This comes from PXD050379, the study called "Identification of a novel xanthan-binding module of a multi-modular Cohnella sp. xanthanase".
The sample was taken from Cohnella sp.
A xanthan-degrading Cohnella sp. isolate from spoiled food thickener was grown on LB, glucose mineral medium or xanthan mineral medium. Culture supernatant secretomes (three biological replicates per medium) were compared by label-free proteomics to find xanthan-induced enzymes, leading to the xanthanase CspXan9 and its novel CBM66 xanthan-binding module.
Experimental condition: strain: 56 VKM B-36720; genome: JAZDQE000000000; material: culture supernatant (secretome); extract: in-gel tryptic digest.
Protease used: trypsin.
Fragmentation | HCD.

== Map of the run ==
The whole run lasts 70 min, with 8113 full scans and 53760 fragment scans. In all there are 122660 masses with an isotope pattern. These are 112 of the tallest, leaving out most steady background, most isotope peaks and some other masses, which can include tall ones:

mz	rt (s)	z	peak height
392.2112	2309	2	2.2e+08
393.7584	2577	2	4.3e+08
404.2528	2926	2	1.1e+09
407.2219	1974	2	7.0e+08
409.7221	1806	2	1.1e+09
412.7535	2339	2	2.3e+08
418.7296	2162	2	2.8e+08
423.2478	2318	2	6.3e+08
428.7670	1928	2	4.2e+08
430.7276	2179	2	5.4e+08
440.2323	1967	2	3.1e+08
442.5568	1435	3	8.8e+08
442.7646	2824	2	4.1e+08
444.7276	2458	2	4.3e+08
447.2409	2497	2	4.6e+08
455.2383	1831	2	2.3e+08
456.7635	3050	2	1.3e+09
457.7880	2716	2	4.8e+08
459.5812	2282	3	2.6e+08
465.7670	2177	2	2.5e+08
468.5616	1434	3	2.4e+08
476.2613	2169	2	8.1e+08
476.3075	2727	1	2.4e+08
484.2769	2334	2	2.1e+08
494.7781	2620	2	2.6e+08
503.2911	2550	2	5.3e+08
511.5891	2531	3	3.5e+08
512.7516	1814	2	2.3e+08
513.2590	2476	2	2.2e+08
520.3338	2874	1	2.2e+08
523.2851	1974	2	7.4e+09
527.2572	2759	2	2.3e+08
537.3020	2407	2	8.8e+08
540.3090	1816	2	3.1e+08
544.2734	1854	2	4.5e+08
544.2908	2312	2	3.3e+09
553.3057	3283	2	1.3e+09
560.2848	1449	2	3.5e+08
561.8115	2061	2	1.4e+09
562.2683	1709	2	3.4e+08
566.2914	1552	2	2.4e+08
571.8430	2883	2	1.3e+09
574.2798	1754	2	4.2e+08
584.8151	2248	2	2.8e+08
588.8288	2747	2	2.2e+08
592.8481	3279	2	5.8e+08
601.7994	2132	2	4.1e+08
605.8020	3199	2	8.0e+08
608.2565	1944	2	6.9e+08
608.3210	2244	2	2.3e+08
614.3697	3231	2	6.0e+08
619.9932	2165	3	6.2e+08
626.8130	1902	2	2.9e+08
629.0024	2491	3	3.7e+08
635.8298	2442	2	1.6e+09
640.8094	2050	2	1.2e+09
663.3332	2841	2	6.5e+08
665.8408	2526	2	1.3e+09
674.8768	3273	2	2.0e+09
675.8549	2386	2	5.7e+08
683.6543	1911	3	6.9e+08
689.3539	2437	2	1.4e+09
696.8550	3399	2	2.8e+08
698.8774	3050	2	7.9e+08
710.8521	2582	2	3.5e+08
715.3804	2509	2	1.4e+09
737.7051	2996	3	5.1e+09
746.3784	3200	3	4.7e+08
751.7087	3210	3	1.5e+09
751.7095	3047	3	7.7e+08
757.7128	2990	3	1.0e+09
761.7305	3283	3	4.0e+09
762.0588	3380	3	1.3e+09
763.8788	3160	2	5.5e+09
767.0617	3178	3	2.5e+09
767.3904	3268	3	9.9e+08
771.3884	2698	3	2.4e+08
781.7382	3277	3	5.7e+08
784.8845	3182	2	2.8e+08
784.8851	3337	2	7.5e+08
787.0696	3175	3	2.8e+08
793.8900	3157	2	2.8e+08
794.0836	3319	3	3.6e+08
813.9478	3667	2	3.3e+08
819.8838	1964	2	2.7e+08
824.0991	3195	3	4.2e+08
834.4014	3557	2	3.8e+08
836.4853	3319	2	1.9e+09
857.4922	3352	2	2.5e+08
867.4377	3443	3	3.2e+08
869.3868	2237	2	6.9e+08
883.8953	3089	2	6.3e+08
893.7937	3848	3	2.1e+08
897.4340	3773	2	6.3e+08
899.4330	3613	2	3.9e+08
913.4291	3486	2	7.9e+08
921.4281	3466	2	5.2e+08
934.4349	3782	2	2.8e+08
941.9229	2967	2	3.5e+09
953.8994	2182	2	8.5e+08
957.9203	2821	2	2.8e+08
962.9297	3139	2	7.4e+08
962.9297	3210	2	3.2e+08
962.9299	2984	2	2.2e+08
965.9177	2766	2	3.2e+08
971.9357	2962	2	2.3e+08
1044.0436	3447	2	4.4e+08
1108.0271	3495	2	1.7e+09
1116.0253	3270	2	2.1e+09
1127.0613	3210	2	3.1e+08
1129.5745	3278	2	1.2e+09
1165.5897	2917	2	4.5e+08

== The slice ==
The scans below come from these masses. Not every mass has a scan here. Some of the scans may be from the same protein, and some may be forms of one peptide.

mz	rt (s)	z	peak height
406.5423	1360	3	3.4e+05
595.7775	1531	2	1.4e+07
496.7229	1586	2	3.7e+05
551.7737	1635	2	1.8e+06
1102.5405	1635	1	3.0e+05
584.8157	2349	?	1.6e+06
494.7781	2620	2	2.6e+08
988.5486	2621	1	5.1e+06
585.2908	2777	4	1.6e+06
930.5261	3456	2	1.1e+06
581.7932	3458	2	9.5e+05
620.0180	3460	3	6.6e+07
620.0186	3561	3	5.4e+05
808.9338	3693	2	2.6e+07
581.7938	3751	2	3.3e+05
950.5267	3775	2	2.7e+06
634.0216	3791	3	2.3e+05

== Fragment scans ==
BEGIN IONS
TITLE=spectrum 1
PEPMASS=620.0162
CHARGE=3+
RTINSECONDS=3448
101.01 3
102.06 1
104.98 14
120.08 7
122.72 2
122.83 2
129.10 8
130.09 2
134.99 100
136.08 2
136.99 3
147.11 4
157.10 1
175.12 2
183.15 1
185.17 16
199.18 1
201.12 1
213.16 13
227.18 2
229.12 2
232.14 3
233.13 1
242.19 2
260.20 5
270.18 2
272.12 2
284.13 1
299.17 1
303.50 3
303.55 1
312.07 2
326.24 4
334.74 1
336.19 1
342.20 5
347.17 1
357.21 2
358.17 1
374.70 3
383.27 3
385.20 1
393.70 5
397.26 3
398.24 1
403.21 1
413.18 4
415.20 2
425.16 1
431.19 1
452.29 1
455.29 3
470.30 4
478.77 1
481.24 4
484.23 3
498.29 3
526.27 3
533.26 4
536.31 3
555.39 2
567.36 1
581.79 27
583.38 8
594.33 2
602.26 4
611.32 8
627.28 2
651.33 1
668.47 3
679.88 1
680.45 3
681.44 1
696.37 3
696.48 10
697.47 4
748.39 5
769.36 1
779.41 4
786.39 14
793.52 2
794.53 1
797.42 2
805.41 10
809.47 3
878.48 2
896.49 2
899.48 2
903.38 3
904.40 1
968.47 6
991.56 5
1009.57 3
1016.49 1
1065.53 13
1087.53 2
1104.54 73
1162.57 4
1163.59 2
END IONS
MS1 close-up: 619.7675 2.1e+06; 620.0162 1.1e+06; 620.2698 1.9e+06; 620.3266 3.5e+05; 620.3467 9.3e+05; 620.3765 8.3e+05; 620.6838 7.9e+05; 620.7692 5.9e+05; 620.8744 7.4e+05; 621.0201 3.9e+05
Match: LKDLILPPYGPDFELK
Confidence: 0.99
Annotation: [(581.79, "y10(2+)"), (1065.53, "y9"), (805.41, "y7"), (583.38, "b5"), (129.10, "y1-18"), (120.08, "imm F"), (968.47, "y8"), (342.20, "DLI internal"), (260.20, "y2"), (748.39, "y6"), (147.11, "y1"), (470.30, "b4"), (1162.57, "y10"), (533.26, "y9(2+)"), (397.26, "b7(2+)"), (374.70, "y6(2+)"), (536.31, "y4"), (455.29, "DLIL internal"), (242.19, "b2"), (130.09, "y1-17"), (357.21, "b3"), (555.39, "a5"), (136.08, "imm Y"), (627.28, "PPYGPD internal"), (793.52, "b7"), (415.20, "PPYG internal"), (358.17, "PPY internal"), (102.06, "imm E"), (403.21, "y7(2+)"), (651.33, "y5"), (452.29, "b4-18")]

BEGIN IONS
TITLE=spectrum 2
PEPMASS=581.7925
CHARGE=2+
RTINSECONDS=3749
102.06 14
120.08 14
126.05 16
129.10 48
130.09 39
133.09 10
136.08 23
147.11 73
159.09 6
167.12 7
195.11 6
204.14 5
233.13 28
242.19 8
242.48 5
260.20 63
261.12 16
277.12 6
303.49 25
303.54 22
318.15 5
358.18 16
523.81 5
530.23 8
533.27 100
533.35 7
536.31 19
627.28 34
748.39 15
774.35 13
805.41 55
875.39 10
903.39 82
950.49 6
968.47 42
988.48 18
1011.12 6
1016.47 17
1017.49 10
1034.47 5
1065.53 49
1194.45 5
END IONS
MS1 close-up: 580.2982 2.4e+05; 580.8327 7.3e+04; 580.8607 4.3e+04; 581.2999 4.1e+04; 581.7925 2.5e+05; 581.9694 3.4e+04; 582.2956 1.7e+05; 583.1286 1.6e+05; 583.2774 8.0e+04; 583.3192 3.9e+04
Compared with scan 1, this peptide measures about 695.46 Da lighter. Shared peaks include that scan's y1, y2, y4, y6, y7, y8, y9 and y9(2+).
Match: PPYGPDFELK
Confidence: 0.99
Annotation: [(533.27, "y9(2+)"), (903.39, "b8"), (147.11, "y1"), (260.20, "y2"), (805.41, "y7"), (1065.53, "y9"), (129.10, "y1-18"), (968.47, "y8"), (130.09, "y1-17"), (627.28, "b6"), (233.13, "PY-28 internal"), (136.08, "imm Y"), (536.31, "y4"), (988.48, "a9"), (1016.47, "b9"), (261.12, "PY internal"), (358.18, "b3"), (748.39, "y6"), (102.06, "imm E"), (120.08, "imm F"), (774.35, "b7"), (875.39, "a8"), (242.19, "y2-18"), (530.23, "PYGPD internal"), (167.12, "a2"), (277.12, "FE internal"), (195.11, "b2"), (318.15, "PYG internal")]

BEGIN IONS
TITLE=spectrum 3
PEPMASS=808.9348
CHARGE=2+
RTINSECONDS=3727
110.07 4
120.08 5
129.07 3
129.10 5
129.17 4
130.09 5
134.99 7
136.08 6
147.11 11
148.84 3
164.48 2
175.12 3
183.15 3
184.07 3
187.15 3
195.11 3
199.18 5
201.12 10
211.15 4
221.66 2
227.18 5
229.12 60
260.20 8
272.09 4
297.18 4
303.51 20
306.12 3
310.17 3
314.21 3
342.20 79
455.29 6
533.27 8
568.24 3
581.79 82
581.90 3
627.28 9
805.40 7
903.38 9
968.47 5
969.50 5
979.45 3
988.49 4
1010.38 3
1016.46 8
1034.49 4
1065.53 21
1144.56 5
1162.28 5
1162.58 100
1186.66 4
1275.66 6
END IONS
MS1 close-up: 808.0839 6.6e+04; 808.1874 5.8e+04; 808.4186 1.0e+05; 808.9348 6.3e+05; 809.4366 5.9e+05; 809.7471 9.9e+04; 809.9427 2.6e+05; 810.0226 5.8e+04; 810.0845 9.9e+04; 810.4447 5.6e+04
Against scan 1, the neutral mass is about 241.17 Da lighter. Recurring here: scan 1's y1, y2, y7, y8, y9, y9(2+), y10 and y10(2+). Shifted by that mass: that scan's b4 to 229.12 (b2 here).
Match: DLILPPYGPDFELK
Confidence: 0.99
Annotation: [(1162.58, "y10"), (581.79, "y10(2+)"), (342.20, "b3"), (229.12, "b2"), (1065.53, "y9"), (147.11, "y1"), (201.12, "a2"), (627.28, "PPYGPD internal"), (260.20, "y2"), (533.27, "y9(2+)"), (805.40, "y7"), (455.29, "b4"), (136.08, "imm Y"), (1275.66, "y11"), (199.18, "LI-28 internal"), (1144.56, "y10-18"), (968.47, "y8"), (130.09, "y1-17"), (120.08, "imm F"), (227.18, "LI internal"), (129.10, "y1-18"), (211.15, "LP internal"), (314.21, "a3"), (183.15, "LP-28 internal"), (195.11, "PP internal")]

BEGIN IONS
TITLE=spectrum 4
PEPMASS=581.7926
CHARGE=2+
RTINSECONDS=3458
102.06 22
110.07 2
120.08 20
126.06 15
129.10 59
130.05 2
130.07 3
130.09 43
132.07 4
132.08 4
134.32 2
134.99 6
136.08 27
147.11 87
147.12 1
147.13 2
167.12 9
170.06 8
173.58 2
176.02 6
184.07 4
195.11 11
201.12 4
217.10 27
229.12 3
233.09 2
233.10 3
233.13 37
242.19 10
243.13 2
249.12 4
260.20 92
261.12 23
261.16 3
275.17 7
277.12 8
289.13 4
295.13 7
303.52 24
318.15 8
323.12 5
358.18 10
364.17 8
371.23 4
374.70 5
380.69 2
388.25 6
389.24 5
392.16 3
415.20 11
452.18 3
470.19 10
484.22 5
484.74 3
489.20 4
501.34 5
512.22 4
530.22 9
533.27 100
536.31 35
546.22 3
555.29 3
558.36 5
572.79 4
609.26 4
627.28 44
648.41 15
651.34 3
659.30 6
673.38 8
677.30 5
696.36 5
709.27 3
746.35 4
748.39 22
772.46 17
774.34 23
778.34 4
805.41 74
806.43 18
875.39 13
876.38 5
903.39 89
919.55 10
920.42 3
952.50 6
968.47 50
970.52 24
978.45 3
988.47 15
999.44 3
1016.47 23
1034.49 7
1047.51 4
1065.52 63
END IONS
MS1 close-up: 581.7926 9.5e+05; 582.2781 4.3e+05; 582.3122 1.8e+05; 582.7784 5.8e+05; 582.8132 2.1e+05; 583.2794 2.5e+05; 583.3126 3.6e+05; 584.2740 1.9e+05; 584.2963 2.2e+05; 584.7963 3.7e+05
The same precursor as scan 2, but 5 min earlier. Recurring here: scan 2's y1, y2, y4, y6, y7, y8, y9 and y9(2+).
Match: PPYGPDFELK
Confidence: 0.99
Annotation: [(533.27, "y9(2+)"), (260.20, "y2"), (903.39, "b8"), (147.11, "y1"), (805.41, "y7"), (1065.52, "y9"), (129.10, "y1-18"), (968.47, "y8"), (627.28, "b6"), (130.09, "y1-17"), (233.13, "PY-28 internal"), (536.31, "y4"), (136.08, "imm Y"), (261.12, "PY internal"), (1016.47, "b9"), (774.34, "b7"), (102.06, "imm E"), (748.39, "y6"), (120.08, "imm F"), (988.47, "a9"), (875.39, "a8"), (415.20, "b4"), (195.11, "b2"), (358.18, "b3"), (242.19, "y2-18"), (167.12, "a2"), (530.22, "PYGPD internal"), (318.15, "PYG internal"), (277.12, "FE internal"), (389.24, "y3"), (677.30, "PYGPDF internal"), (374.70, "y6(2+)"), (249.12, "FE-28 internal"), (572.79, "prec-18(2+)"), (609.26, "b6-18"), (746.35, "a7"), (489.20, "PDFE internal"), (1047.51, "y9-18"), (371.23, "y3-18"), (484.74, "y8(2+)"), (651.34, "y5"), (243.13, "EL internal")]

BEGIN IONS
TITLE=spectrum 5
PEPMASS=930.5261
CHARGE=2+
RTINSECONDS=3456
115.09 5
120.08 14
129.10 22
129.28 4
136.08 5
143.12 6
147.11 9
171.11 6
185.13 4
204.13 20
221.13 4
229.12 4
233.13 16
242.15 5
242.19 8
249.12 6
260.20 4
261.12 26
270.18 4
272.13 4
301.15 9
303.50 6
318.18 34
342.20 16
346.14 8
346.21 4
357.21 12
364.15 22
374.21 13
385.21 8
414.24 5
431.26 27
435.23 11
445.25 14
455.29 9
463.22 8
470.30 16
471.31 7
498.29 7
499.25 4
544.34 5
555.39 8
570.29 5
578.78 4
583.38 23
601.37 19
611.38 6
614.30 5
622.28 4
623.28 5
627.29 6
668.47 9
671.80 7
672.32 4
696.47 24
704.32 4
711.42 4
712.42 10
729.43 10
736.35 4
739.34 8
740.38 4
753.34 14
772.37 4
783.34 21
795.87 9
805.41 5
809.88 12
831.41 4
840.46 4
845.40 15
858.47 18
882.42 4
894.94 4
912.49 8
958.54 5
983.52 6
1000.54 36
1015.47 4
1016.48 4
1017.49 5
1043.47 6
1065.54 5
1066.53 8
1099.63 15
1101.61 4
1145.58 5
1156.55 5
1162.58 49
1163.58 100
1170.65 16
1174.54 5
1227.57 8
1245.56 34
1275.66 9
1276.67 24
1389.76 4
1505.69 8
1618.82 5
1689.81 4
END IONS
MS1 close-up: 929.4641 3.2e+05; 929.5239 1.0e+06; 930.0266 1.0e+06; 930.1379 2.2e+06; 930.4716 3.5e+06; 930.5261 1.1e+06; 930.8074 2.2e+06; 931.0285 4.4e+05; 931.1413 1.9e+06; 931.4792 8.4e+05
Match: LKDLILPPYGPDFELK picked at isotope +2
Confidence: 0.99
Annotation: [(1163.58, "y10 iso1"), (1162.58, "y10"), (1276.67, "y11 iso1"), (696.47, "b6"), (583.38, "b5"), (129.10, "y1-18"), (470.30, "b4"), (120.08, "imm F"), (357.21, "b3"), (668.47, "a6"), (147.11, "y1"), (1275.66, "y11"), (555.39, "a5"), (242.19, "b2"), (805.41, "y7"), (136.08, "imm Y"), (1065.54, "y9"), (260.20, "y2")]

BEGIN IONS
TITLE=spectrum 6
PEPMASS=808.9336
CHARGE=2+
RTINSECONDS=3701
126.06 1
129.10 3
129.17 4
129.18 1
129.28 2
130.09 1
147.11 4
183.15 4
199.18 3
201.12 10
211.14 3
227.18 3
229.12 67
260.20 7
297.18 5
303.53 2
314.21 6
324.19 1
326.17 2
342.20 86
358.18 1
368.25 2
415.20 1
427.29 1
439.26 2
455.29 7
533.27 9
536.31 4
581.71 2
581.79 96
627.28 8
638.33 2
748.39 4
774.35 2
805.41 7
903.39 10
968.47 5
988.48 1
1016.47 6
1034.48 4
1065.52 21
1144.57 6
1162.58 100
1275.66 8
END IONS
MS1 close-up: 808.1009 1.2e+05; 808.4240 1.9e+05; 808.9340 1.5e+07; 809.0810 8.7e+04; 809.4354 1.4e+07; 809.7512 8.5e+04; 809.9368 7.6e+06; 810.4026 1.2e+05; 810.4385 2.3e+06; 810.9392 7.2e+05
The same precursor as scan 3 and at about the same time. The peaks in common include that scan's y2, y7, y8, y9, y9(2+), y10, y10(2+) and y11.
Match: DLILPPYGPDFELK
Confidence: 0.99
Annotation: [(1162.58, "y10"), (581.79, "y10(2+)"), (342.20, "b3"), (229.12, "b2"), (1065.52, "y9"), (201.12, "a2"), (533.27, "y9(2+)"), (627.28, "PPYGPD internal"), (1275.66, "y11"), (260.20, "y2"), (805.41, "y7"), (455.29, "b4"), (1144.57, "y10-18"), (314.21, "a3"), (968.47, "y8"), (536.31, "y4"), (147.11, "y1"), (748.39, "y6"), (183.15, "LP-28 internal"), (227.18, "LI internal"), (211.14, "LP internal"), (129.10, "y1-18"), (199.18, "LI-28 internal"), (638.33, "y11(2+)"), (427.29, "a4"), (358.18, "PPY internal"), (130.09, "y1-17"), (324.19, "b3-18"), (415.20, "PPYG internal")]

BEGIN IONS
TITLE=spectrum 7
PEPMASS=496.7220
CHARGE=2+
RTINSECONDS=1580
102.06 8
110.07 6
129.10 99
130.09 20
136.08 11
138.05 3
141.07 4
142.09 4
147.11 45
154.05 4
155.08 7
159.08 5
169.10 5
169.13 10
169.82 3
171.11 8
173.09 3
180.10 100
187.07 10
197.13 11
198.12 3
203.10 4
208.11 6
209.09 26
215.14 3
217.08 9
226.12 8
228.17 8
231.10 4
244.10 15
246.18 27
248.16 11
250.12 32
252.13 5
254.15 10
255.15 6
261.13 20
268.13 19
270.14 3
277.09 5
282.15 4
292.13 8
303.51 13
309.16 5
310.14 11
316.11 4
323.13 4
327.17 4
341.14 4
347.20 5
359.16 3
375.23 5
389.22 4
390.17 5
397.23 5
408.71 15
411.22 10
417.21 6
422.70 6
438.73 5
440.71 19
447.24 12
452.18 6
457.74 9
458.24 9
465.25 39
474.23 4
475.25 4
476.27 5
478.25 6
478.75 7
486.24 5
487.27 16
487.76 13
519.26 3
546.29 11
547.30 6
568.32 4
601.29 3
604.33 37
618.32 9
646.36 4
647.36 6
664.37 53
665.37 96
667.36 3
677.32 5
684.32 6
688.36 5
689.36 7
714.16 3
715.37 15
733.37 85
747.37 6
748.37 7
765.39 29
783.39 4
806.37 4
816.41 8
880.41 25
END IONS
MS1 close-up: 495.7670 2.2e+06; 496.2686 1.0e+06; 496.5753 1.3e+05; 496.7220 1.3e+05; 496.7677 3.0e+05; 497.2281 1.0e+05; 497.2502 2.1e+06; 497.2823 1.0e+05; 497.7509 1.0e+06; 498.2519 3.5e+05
Match: ADEMAQAEK
Confidence: 0.90
Annotation: [(129.10, "y1-18"), (147.11, "y1"), (130.09, "y1-17"), (546.29, "y5"), (187.07, "b2"), (102.06, "imm E"), (677.32, "y6"), (347.20, "y3"), (159.08, "a2"), (806.37, "y7"), (316.11, "b3"), (475.25, "y4")]

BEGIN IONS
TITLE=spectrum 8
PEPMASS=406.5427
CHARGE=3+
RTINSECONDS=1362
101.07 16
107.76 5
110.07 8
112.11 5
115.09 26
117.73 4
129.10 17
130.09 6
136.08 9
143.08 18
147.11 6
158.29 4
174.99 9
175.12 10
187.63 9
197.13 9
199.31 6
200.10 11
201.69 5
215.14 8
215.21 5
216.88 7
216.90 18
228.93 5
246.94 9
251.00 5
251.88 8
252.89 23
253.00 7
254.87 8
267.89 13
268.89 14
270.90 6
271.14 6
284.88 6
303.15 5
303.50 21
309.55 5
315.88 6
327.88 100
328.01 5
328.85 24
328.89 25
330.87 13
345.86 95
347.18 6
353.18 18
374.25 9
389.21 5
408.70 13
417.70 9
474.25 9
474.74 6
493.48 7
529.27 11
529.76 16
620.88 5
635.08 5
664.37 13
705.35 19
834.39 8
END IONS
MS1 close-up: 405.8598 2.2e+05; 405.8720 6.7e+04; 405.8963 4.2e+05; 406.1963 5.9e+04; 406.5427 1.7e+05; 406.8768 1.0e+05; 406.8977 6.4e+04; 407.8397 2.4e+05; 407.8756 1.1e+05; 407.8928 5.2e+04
Match: AAQLETDN[Deamidated]AKR
Confidence: 0.95
Annotation: [(115.09, "a2"), (705.35, "y6"), (353.18, "y6(2+)"), (143.08, "b2"), (529.76, "y9-17(2+)"), (101.07, "imm Q"), (408.70, "y7-18(2+)"), (529.27, "y9-18(2+)"), (175.12, "y1"), (474.25, "y8(2+)"), (187.63, "y3(2+)"), (417.70, "y7(2+)"), (374.25, "y3"), (834.39, "y7"), (271.14, "b3")]

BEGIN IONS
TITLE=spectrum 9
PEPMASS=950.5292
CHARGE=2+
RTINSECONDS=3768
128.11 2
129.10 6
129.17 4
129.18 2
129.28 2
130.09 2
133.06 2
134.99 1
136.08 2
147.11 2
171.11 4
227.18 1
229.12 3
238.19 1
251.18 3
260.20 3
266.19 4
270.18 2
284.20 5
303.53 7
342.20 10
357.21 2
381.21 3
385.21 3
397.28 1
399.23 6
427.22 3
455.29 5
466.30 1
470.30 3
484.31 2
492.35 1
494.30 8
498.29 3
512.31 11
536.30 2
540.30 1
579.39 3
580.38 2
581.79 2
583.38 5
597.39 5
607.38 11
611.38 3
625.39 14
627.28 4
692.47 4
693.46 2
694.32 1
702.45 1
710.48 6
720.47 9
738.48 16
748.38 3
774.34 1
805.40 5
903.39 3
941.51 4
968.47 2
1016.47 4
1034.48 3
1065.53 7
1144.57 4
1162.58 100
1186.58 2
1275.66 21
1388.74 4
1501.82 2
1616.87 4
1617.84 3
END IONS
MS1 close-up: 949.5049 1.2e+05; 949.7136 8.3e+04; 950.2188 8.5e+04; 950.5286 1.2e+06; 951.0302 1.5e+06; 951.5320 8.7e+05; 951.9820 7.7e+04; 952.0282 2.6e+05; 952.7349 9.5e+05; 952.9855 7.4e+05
Against scan 1, the neutral mass is about 42.02 Da heavier. Recurring here: scan 1's y2, y4, y6, y7, y8, y9, y10 and y10(2+). Moved by the same mass: that scan's b2 to 284.20, b3 to 399.23, b4 to 512.31, b5 to 625.39.
Match: [Acetyl]-LKDLILPPYGPDFELK
Confidence: 0.85
Annotation: [(1162.58, "y10"), (1275.66, "y11"), (738.48, "b6"), (625.39, "b5"), (607.38, "b5-18"), (512.31, "b4"), (342.20, "DLI internal"), (720.47, "b6-18"), (494.30, "b4-18"), (1065.53, "y9"), (399.23, "b3"), (710.48, "a6"), (129.10, "y1-18"), (805.40, "y7"), (284.20, "b2"), (455.29, "DLIL internal"), (597.39, "a5"), (1144.57, "y10-18"), (266.19, "b2-18"), (627.28, "PPYGPD internal"), (1388.74, "y12"), (941.51, "prec-18(2+)"), (1616.87, "y14"), (381.21, "b3-18"), (229.12, "DL internal"), (748.38, "y6"), (260.20, "y2"), (470.30, "KDLI internal"), (147.11, "y1"), (130.09, "y1-17"), (581.79, "y10(2+)"), (128.11, "a1"), (1501.82, "y13"), (484.31, "a4"), (136.08, "imm Y"), (536.30, "y4"), (968.47, "y8"), (357.21, "KDL internal"), (227.18, "LI internal")]

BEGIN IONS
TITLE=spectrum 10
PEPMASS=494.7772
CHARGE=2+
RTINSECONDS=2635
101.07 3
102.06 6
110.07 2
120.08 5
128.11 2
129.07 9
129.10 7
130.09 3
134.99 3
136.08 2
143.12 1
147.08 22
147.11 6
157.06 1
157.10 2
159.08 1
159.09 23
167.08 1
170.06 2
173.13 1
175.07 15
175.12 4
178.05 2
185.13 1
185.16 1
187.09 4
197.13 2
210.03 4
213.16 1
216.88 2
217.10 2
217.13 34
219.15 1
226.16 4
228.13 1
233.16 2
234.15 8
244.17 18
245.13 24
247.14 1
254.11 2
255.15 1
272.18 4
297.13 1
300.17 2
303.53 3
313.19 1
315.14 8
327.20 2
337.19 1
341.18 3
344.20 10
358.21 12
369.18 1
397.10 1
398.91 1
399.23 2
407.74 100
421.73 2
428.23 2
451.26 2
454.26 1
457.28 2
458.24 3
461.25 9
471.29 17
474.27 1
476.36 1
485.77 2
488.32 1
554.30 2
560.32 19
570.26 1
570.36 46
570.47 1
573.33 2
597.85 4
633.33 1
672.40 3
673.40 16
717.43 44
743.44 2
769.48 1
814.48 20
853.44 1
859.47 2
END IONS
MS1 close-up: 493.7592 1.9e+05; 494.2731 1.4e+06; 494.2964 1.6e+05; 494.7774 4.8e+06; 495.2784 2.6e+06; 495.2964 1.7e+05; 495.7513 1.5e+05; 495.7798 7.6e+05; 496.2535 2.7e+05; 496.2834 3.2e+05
Match: SSPFVINPK
Confidence: 0.99
Annotation: [(407.74, "y7(2+)"), (570.36, "y5"), (717.43, "y6"), (217.13, "PF-28 internal"), (245.13, "PF internal"), (147.08, "a2"), (814.48, "y7"), (244.17, "y2"), (471.29, "y4"), (175.07, "b2"), (358.21, "y3"), (344.20, "PFV internal"), (129.10, "y1-18"), (147.11, "y1"), (120.08, "imm F"), (226.16, "y2-18"), (341.18, "y3-17"), (130.09, "y1-17"), (457.28, "PFVI internal"), (254.11, "b3-18"), (485.77, "prec-18(2+)"), (327.20, "VIN internal"), (451.26, "y8(2+)"), (399.23, "y7-17(2+)"), (474.27, "FVIN internal"), (219.15, "FV-28 internal"), (185.16, "VI-28 internal"), (228.13, "IN internal"), (157.06, "b2-18"), (247.14, "FV internal"), (454.26, "y4-17"), (213.16, "VI internal")]

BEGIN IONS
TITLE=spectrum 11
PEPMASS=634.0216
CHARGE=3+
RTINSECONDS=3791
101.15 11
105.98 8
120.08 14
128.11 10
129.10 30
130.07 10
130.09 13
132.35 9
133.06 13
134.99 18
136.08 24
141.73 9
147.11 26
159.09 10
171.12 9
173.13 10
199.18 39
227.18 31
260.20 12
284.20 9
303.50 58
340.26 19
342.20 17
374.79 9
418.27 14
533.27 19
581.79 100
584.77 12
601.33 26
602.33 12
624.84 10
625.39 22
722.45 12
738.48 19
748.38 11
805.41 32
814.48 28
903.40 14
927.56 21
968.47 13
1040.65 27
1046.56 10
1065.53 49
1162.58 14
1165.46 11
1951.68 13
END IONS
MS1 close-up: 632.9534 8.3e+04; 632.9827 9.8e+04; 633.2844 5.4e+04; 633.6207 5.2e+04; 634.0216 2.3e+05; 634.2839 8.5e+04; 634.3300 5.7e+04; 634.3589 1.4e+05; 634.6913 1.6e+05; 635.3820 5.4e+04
The same neutral mass as scan 9, at another charge and at about the same time. Shared peaks include scan 9's y1, y2, y6, y7, y8, y9, y10 and y10(2+).
Match: [Acetyl]-LKDLILPPYGPDFELK
Confidence: 0.80
Annotation: [(581.79, "y10(2+)"), (1065.53, "y9"), (199.18, "LI-28 internal"), (805.41, "y7"), (227.18, "LI internal"), (129.10, "y1-18"), (147.11, "y1"), (136.08, "imm Y"), (625.39, "b5"), (738.48, "b6"), (340.26, "LIL internal"), (533.27, "y9(2+)"), (342.20, "DLI internal"), (418.27, "b7(2+)"), (1162.58, "y10"), (120.08, "imm F"), (130.09, "y1-17"), (968.47, "y8"), (260.20, "y2"), (748.38, "y6"), (128.11, "a1"), (284.20, "b2")]

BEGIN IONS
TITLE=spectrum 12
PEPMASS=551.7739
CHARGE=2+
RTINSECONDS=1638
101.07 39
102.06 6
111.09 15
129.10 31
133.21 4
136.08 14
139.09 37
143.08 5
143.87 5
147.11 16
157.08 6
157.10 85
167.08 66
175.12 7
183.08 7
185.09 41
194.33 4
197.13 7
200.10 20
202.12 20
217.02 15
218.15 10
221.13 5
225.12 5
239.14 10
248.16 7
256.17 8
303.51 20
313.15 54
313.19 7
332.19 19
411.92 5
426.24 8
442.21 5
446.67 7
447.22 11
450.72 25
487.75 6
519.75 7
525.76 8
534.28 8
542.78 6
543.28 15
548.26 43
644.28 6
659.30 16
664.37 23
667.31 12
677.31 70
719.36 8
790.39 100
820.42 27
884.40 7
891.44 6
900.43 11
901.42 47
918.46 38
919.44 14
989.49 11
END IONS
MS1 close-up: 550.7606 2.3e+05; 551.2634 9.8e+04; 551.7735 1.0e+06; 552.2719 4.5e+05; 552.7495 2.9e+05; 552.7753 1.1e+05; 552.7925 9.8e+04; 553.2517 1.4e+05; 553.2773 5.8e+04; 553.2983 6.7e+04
Match: [Acetyl]-AAQLETDNAK
Confidence: 0.85
Annotation: [(790.39, "y7"), (157.10, "a2"), (677.31, "y6"), (167.08, "b2-18"), (313.15, "b3"), (901.42, "y8-17"), (548.26, "y5"), (185.09, "b2"), (101.07, "imm Q"), (918.46, "y8"), (129.10, "y1-18"), (450.72, "y8-18(2+)"), (200.10, "AQ internal"), (332.19, "y3"), (659.30, "y6-18"), (147.11, "y1"), (900.43, "y8-18"), (447.22, "y4"), (989.49, "y9"), (218.15, "y2"), (426.24, "b4"), (313.19, "AQL internal"), (102.06, "imm E")]

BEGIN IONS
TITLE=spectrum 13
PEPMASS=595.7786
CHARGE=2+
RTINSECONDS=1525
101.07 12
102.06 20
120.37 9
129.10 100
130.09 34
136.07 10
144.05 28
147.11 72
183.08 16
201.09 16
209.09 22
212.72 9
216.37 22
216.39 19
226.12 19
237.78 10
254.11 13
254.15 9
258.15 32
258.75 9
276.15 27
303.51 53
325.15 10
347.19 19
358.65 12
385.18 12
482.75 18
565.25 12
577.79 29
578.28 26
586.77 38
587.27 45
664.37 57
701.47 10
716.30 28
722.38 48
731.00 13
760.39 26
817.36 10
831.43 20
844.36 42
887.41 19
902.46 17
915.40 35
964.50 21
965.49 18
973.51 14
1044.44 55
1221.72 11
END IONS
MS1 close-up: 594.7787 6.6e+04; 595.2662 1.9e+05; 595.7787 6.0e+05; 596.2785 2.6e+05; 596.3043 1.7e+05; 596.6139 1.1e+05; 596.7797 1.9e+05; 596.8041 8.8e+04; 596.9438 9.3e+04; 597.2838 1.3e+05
Relative to scan 7, the neutral mass is about 198.11 Da heavier. Recurring here: that scan's y1 and y3. Shifted by that mass: scan 7's b2 to 385.18 (b3 here).
Match: [Acetyl]-RADEMAQAEK
Confidence: 0.55
Annotation: [(129.10, "y1-18"), (147.11, "y1"), (1044.44, "b9"), (587.27, "prec-17(2+)"), (844.36, "b7"), (586.77, "prec-18(2+)"), (915.40, "b8"), (130.09, "y1-17"), (258.15, "y2-18"), (716.30, "b6"), (276.15, "y2"), (102.06, "imm E"), (347.19, "y3"), (101.07, "imm Q"), (385.18, "b3"), (358.65, "b6(2+)")]

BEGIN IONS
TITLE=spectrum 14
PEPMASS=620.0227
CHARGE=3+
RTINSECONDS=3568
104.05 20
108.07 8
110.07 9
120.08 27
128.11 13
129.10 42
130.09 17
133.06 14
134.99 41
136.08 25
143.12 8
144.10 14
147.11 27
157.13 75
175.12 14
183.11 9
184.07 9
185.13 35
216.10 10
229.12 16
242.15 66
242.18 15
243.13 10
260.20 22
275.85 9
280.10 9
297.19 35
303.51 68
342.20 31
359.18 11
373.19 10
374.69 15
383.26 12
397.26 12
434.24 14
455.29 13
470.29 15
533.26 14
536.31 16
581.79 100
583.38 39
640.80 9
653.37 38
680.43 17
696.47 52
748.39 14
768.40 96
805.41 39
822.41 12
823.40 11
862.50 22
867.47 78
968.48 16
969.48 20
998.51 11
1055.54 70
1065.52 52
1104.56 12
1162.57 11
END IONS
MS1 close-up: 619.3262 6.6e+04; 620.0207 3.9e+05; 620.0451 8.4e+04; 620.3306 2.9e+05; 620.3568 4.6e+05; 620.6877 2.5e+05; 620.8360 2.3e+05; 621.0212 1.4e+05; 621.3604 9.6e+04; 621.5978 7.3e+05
The same precursor as scan 1, but 2 min later. Recurring here: scan 1's y6, y6(2+), y7, y8, y9, y9(2+), y10 and y10(2+).
Match: LKDLILPPYGPDFELK
Confidence: 0.90
Annotation: [(581.79, "y10(2+)"), (696.47, "b6"), (1065.52, "y9"), (129.10, "y1-18"), (583.38, "b5"), (805.41, "y7"), (342.20, "DLI internal"), (120.08, "imm F"), (147.11, "y1"), (136.08, "imm Y"), (260.20, "y2"), (969.48, "y8 iso1"), (130.09, "y1-17"), (968.48, "y8"), (536.31, "y4"), (374.69, "y6(2+)"), (470.29, "b4"), (533.26, "y9(2+)"), (748.39, "y6"), (397.26, "b7(2+)"), (1162.57, "y10")]

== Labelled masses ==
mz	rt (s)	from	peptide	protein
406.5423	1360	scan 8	AAQLETDN[Deamidated]AKR	Peptide ABC transporter substrate-binding protein (A0ABT6TL90)
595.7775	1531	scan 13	[Acetyl]-RADEMAQAEK (uncertain)	Peptide ABC transporter substrate-binding protein (A0ABT6TL90), if the peptide is right
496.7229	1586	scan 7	ADEMAQAEK	Peptide ABC transporter substrate-binding protein (A0ABT6TL90)
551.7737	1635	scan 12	[Acetyl]-AAQLETDNAK	Peptide ABC transporter substrate-binding protein (A0ABT6TL90)
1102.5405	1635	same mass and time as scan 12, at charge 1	[Acetyl]-AAQLETDNAK	Peptide ABC transporter substrate-binding protein (A0ABT6TL90)
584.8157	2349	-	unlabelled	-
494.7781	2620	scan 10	SSPFVINPK	Peptide ABC transporter substrate-binding protein (A0ABT6TL90)
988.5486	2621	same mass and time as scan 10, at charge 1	SSPFVINPK	Peptide ABC transporter substrate-binding protein (A0ABT6TL90)
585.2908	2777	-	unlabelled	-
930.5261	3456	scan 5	LKDLILPPYGPDFELK picked at isotope +2	Peptide ABC transporter substrate-binding protein (A0ABT6TL90)
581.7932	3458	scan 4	PPYGPDFELK	Peptide ABC transporter substrate-binding protein (A0ABT6TL90)
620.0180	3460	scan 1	LKDLILPPYGPDFELK	Peptide ABC transporter substrate-binding protein (A0ABT6TL90)
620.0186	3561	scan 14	LKDLILPPYGPDFELK	Peptide ABC transporter substrate-binding protein (A0ABT6TL90)
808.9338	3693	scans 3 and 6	DLILPPYGPDFELK	Peptide ABC transporter substrate-binding protein (A0ABT6TL90)
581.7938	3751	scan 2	PPYGPDFELK	Peptide ABC transporter substrate-binding protein (A0ABT6TL90)
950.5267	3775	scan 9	[Acetyl]-LKDLILPPYGPDFELK	Peptide ABC transporter substrate-binding protein (A0ABT6TL90)
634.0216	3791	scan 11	[Acetyl]-LKDLILPPYGPDFELK (uncertain)	Peptide ABC transporter substrate-binding protein (A0ABT6TL90), if the peptide is right

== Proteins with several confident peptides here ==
- Scans 1, 2, 3, 4, 5, 6, 7, 8, 9, 10, 12 and 14: 7 peptides of Peptide ABC transporter substrate-binding protein (KB449_21935, A0ABT6TL90, Cohnella hashimotonis). These scans cover residues 501-520 and 535-559 of its 565 residues. Scans 11 and 13 may belong here too.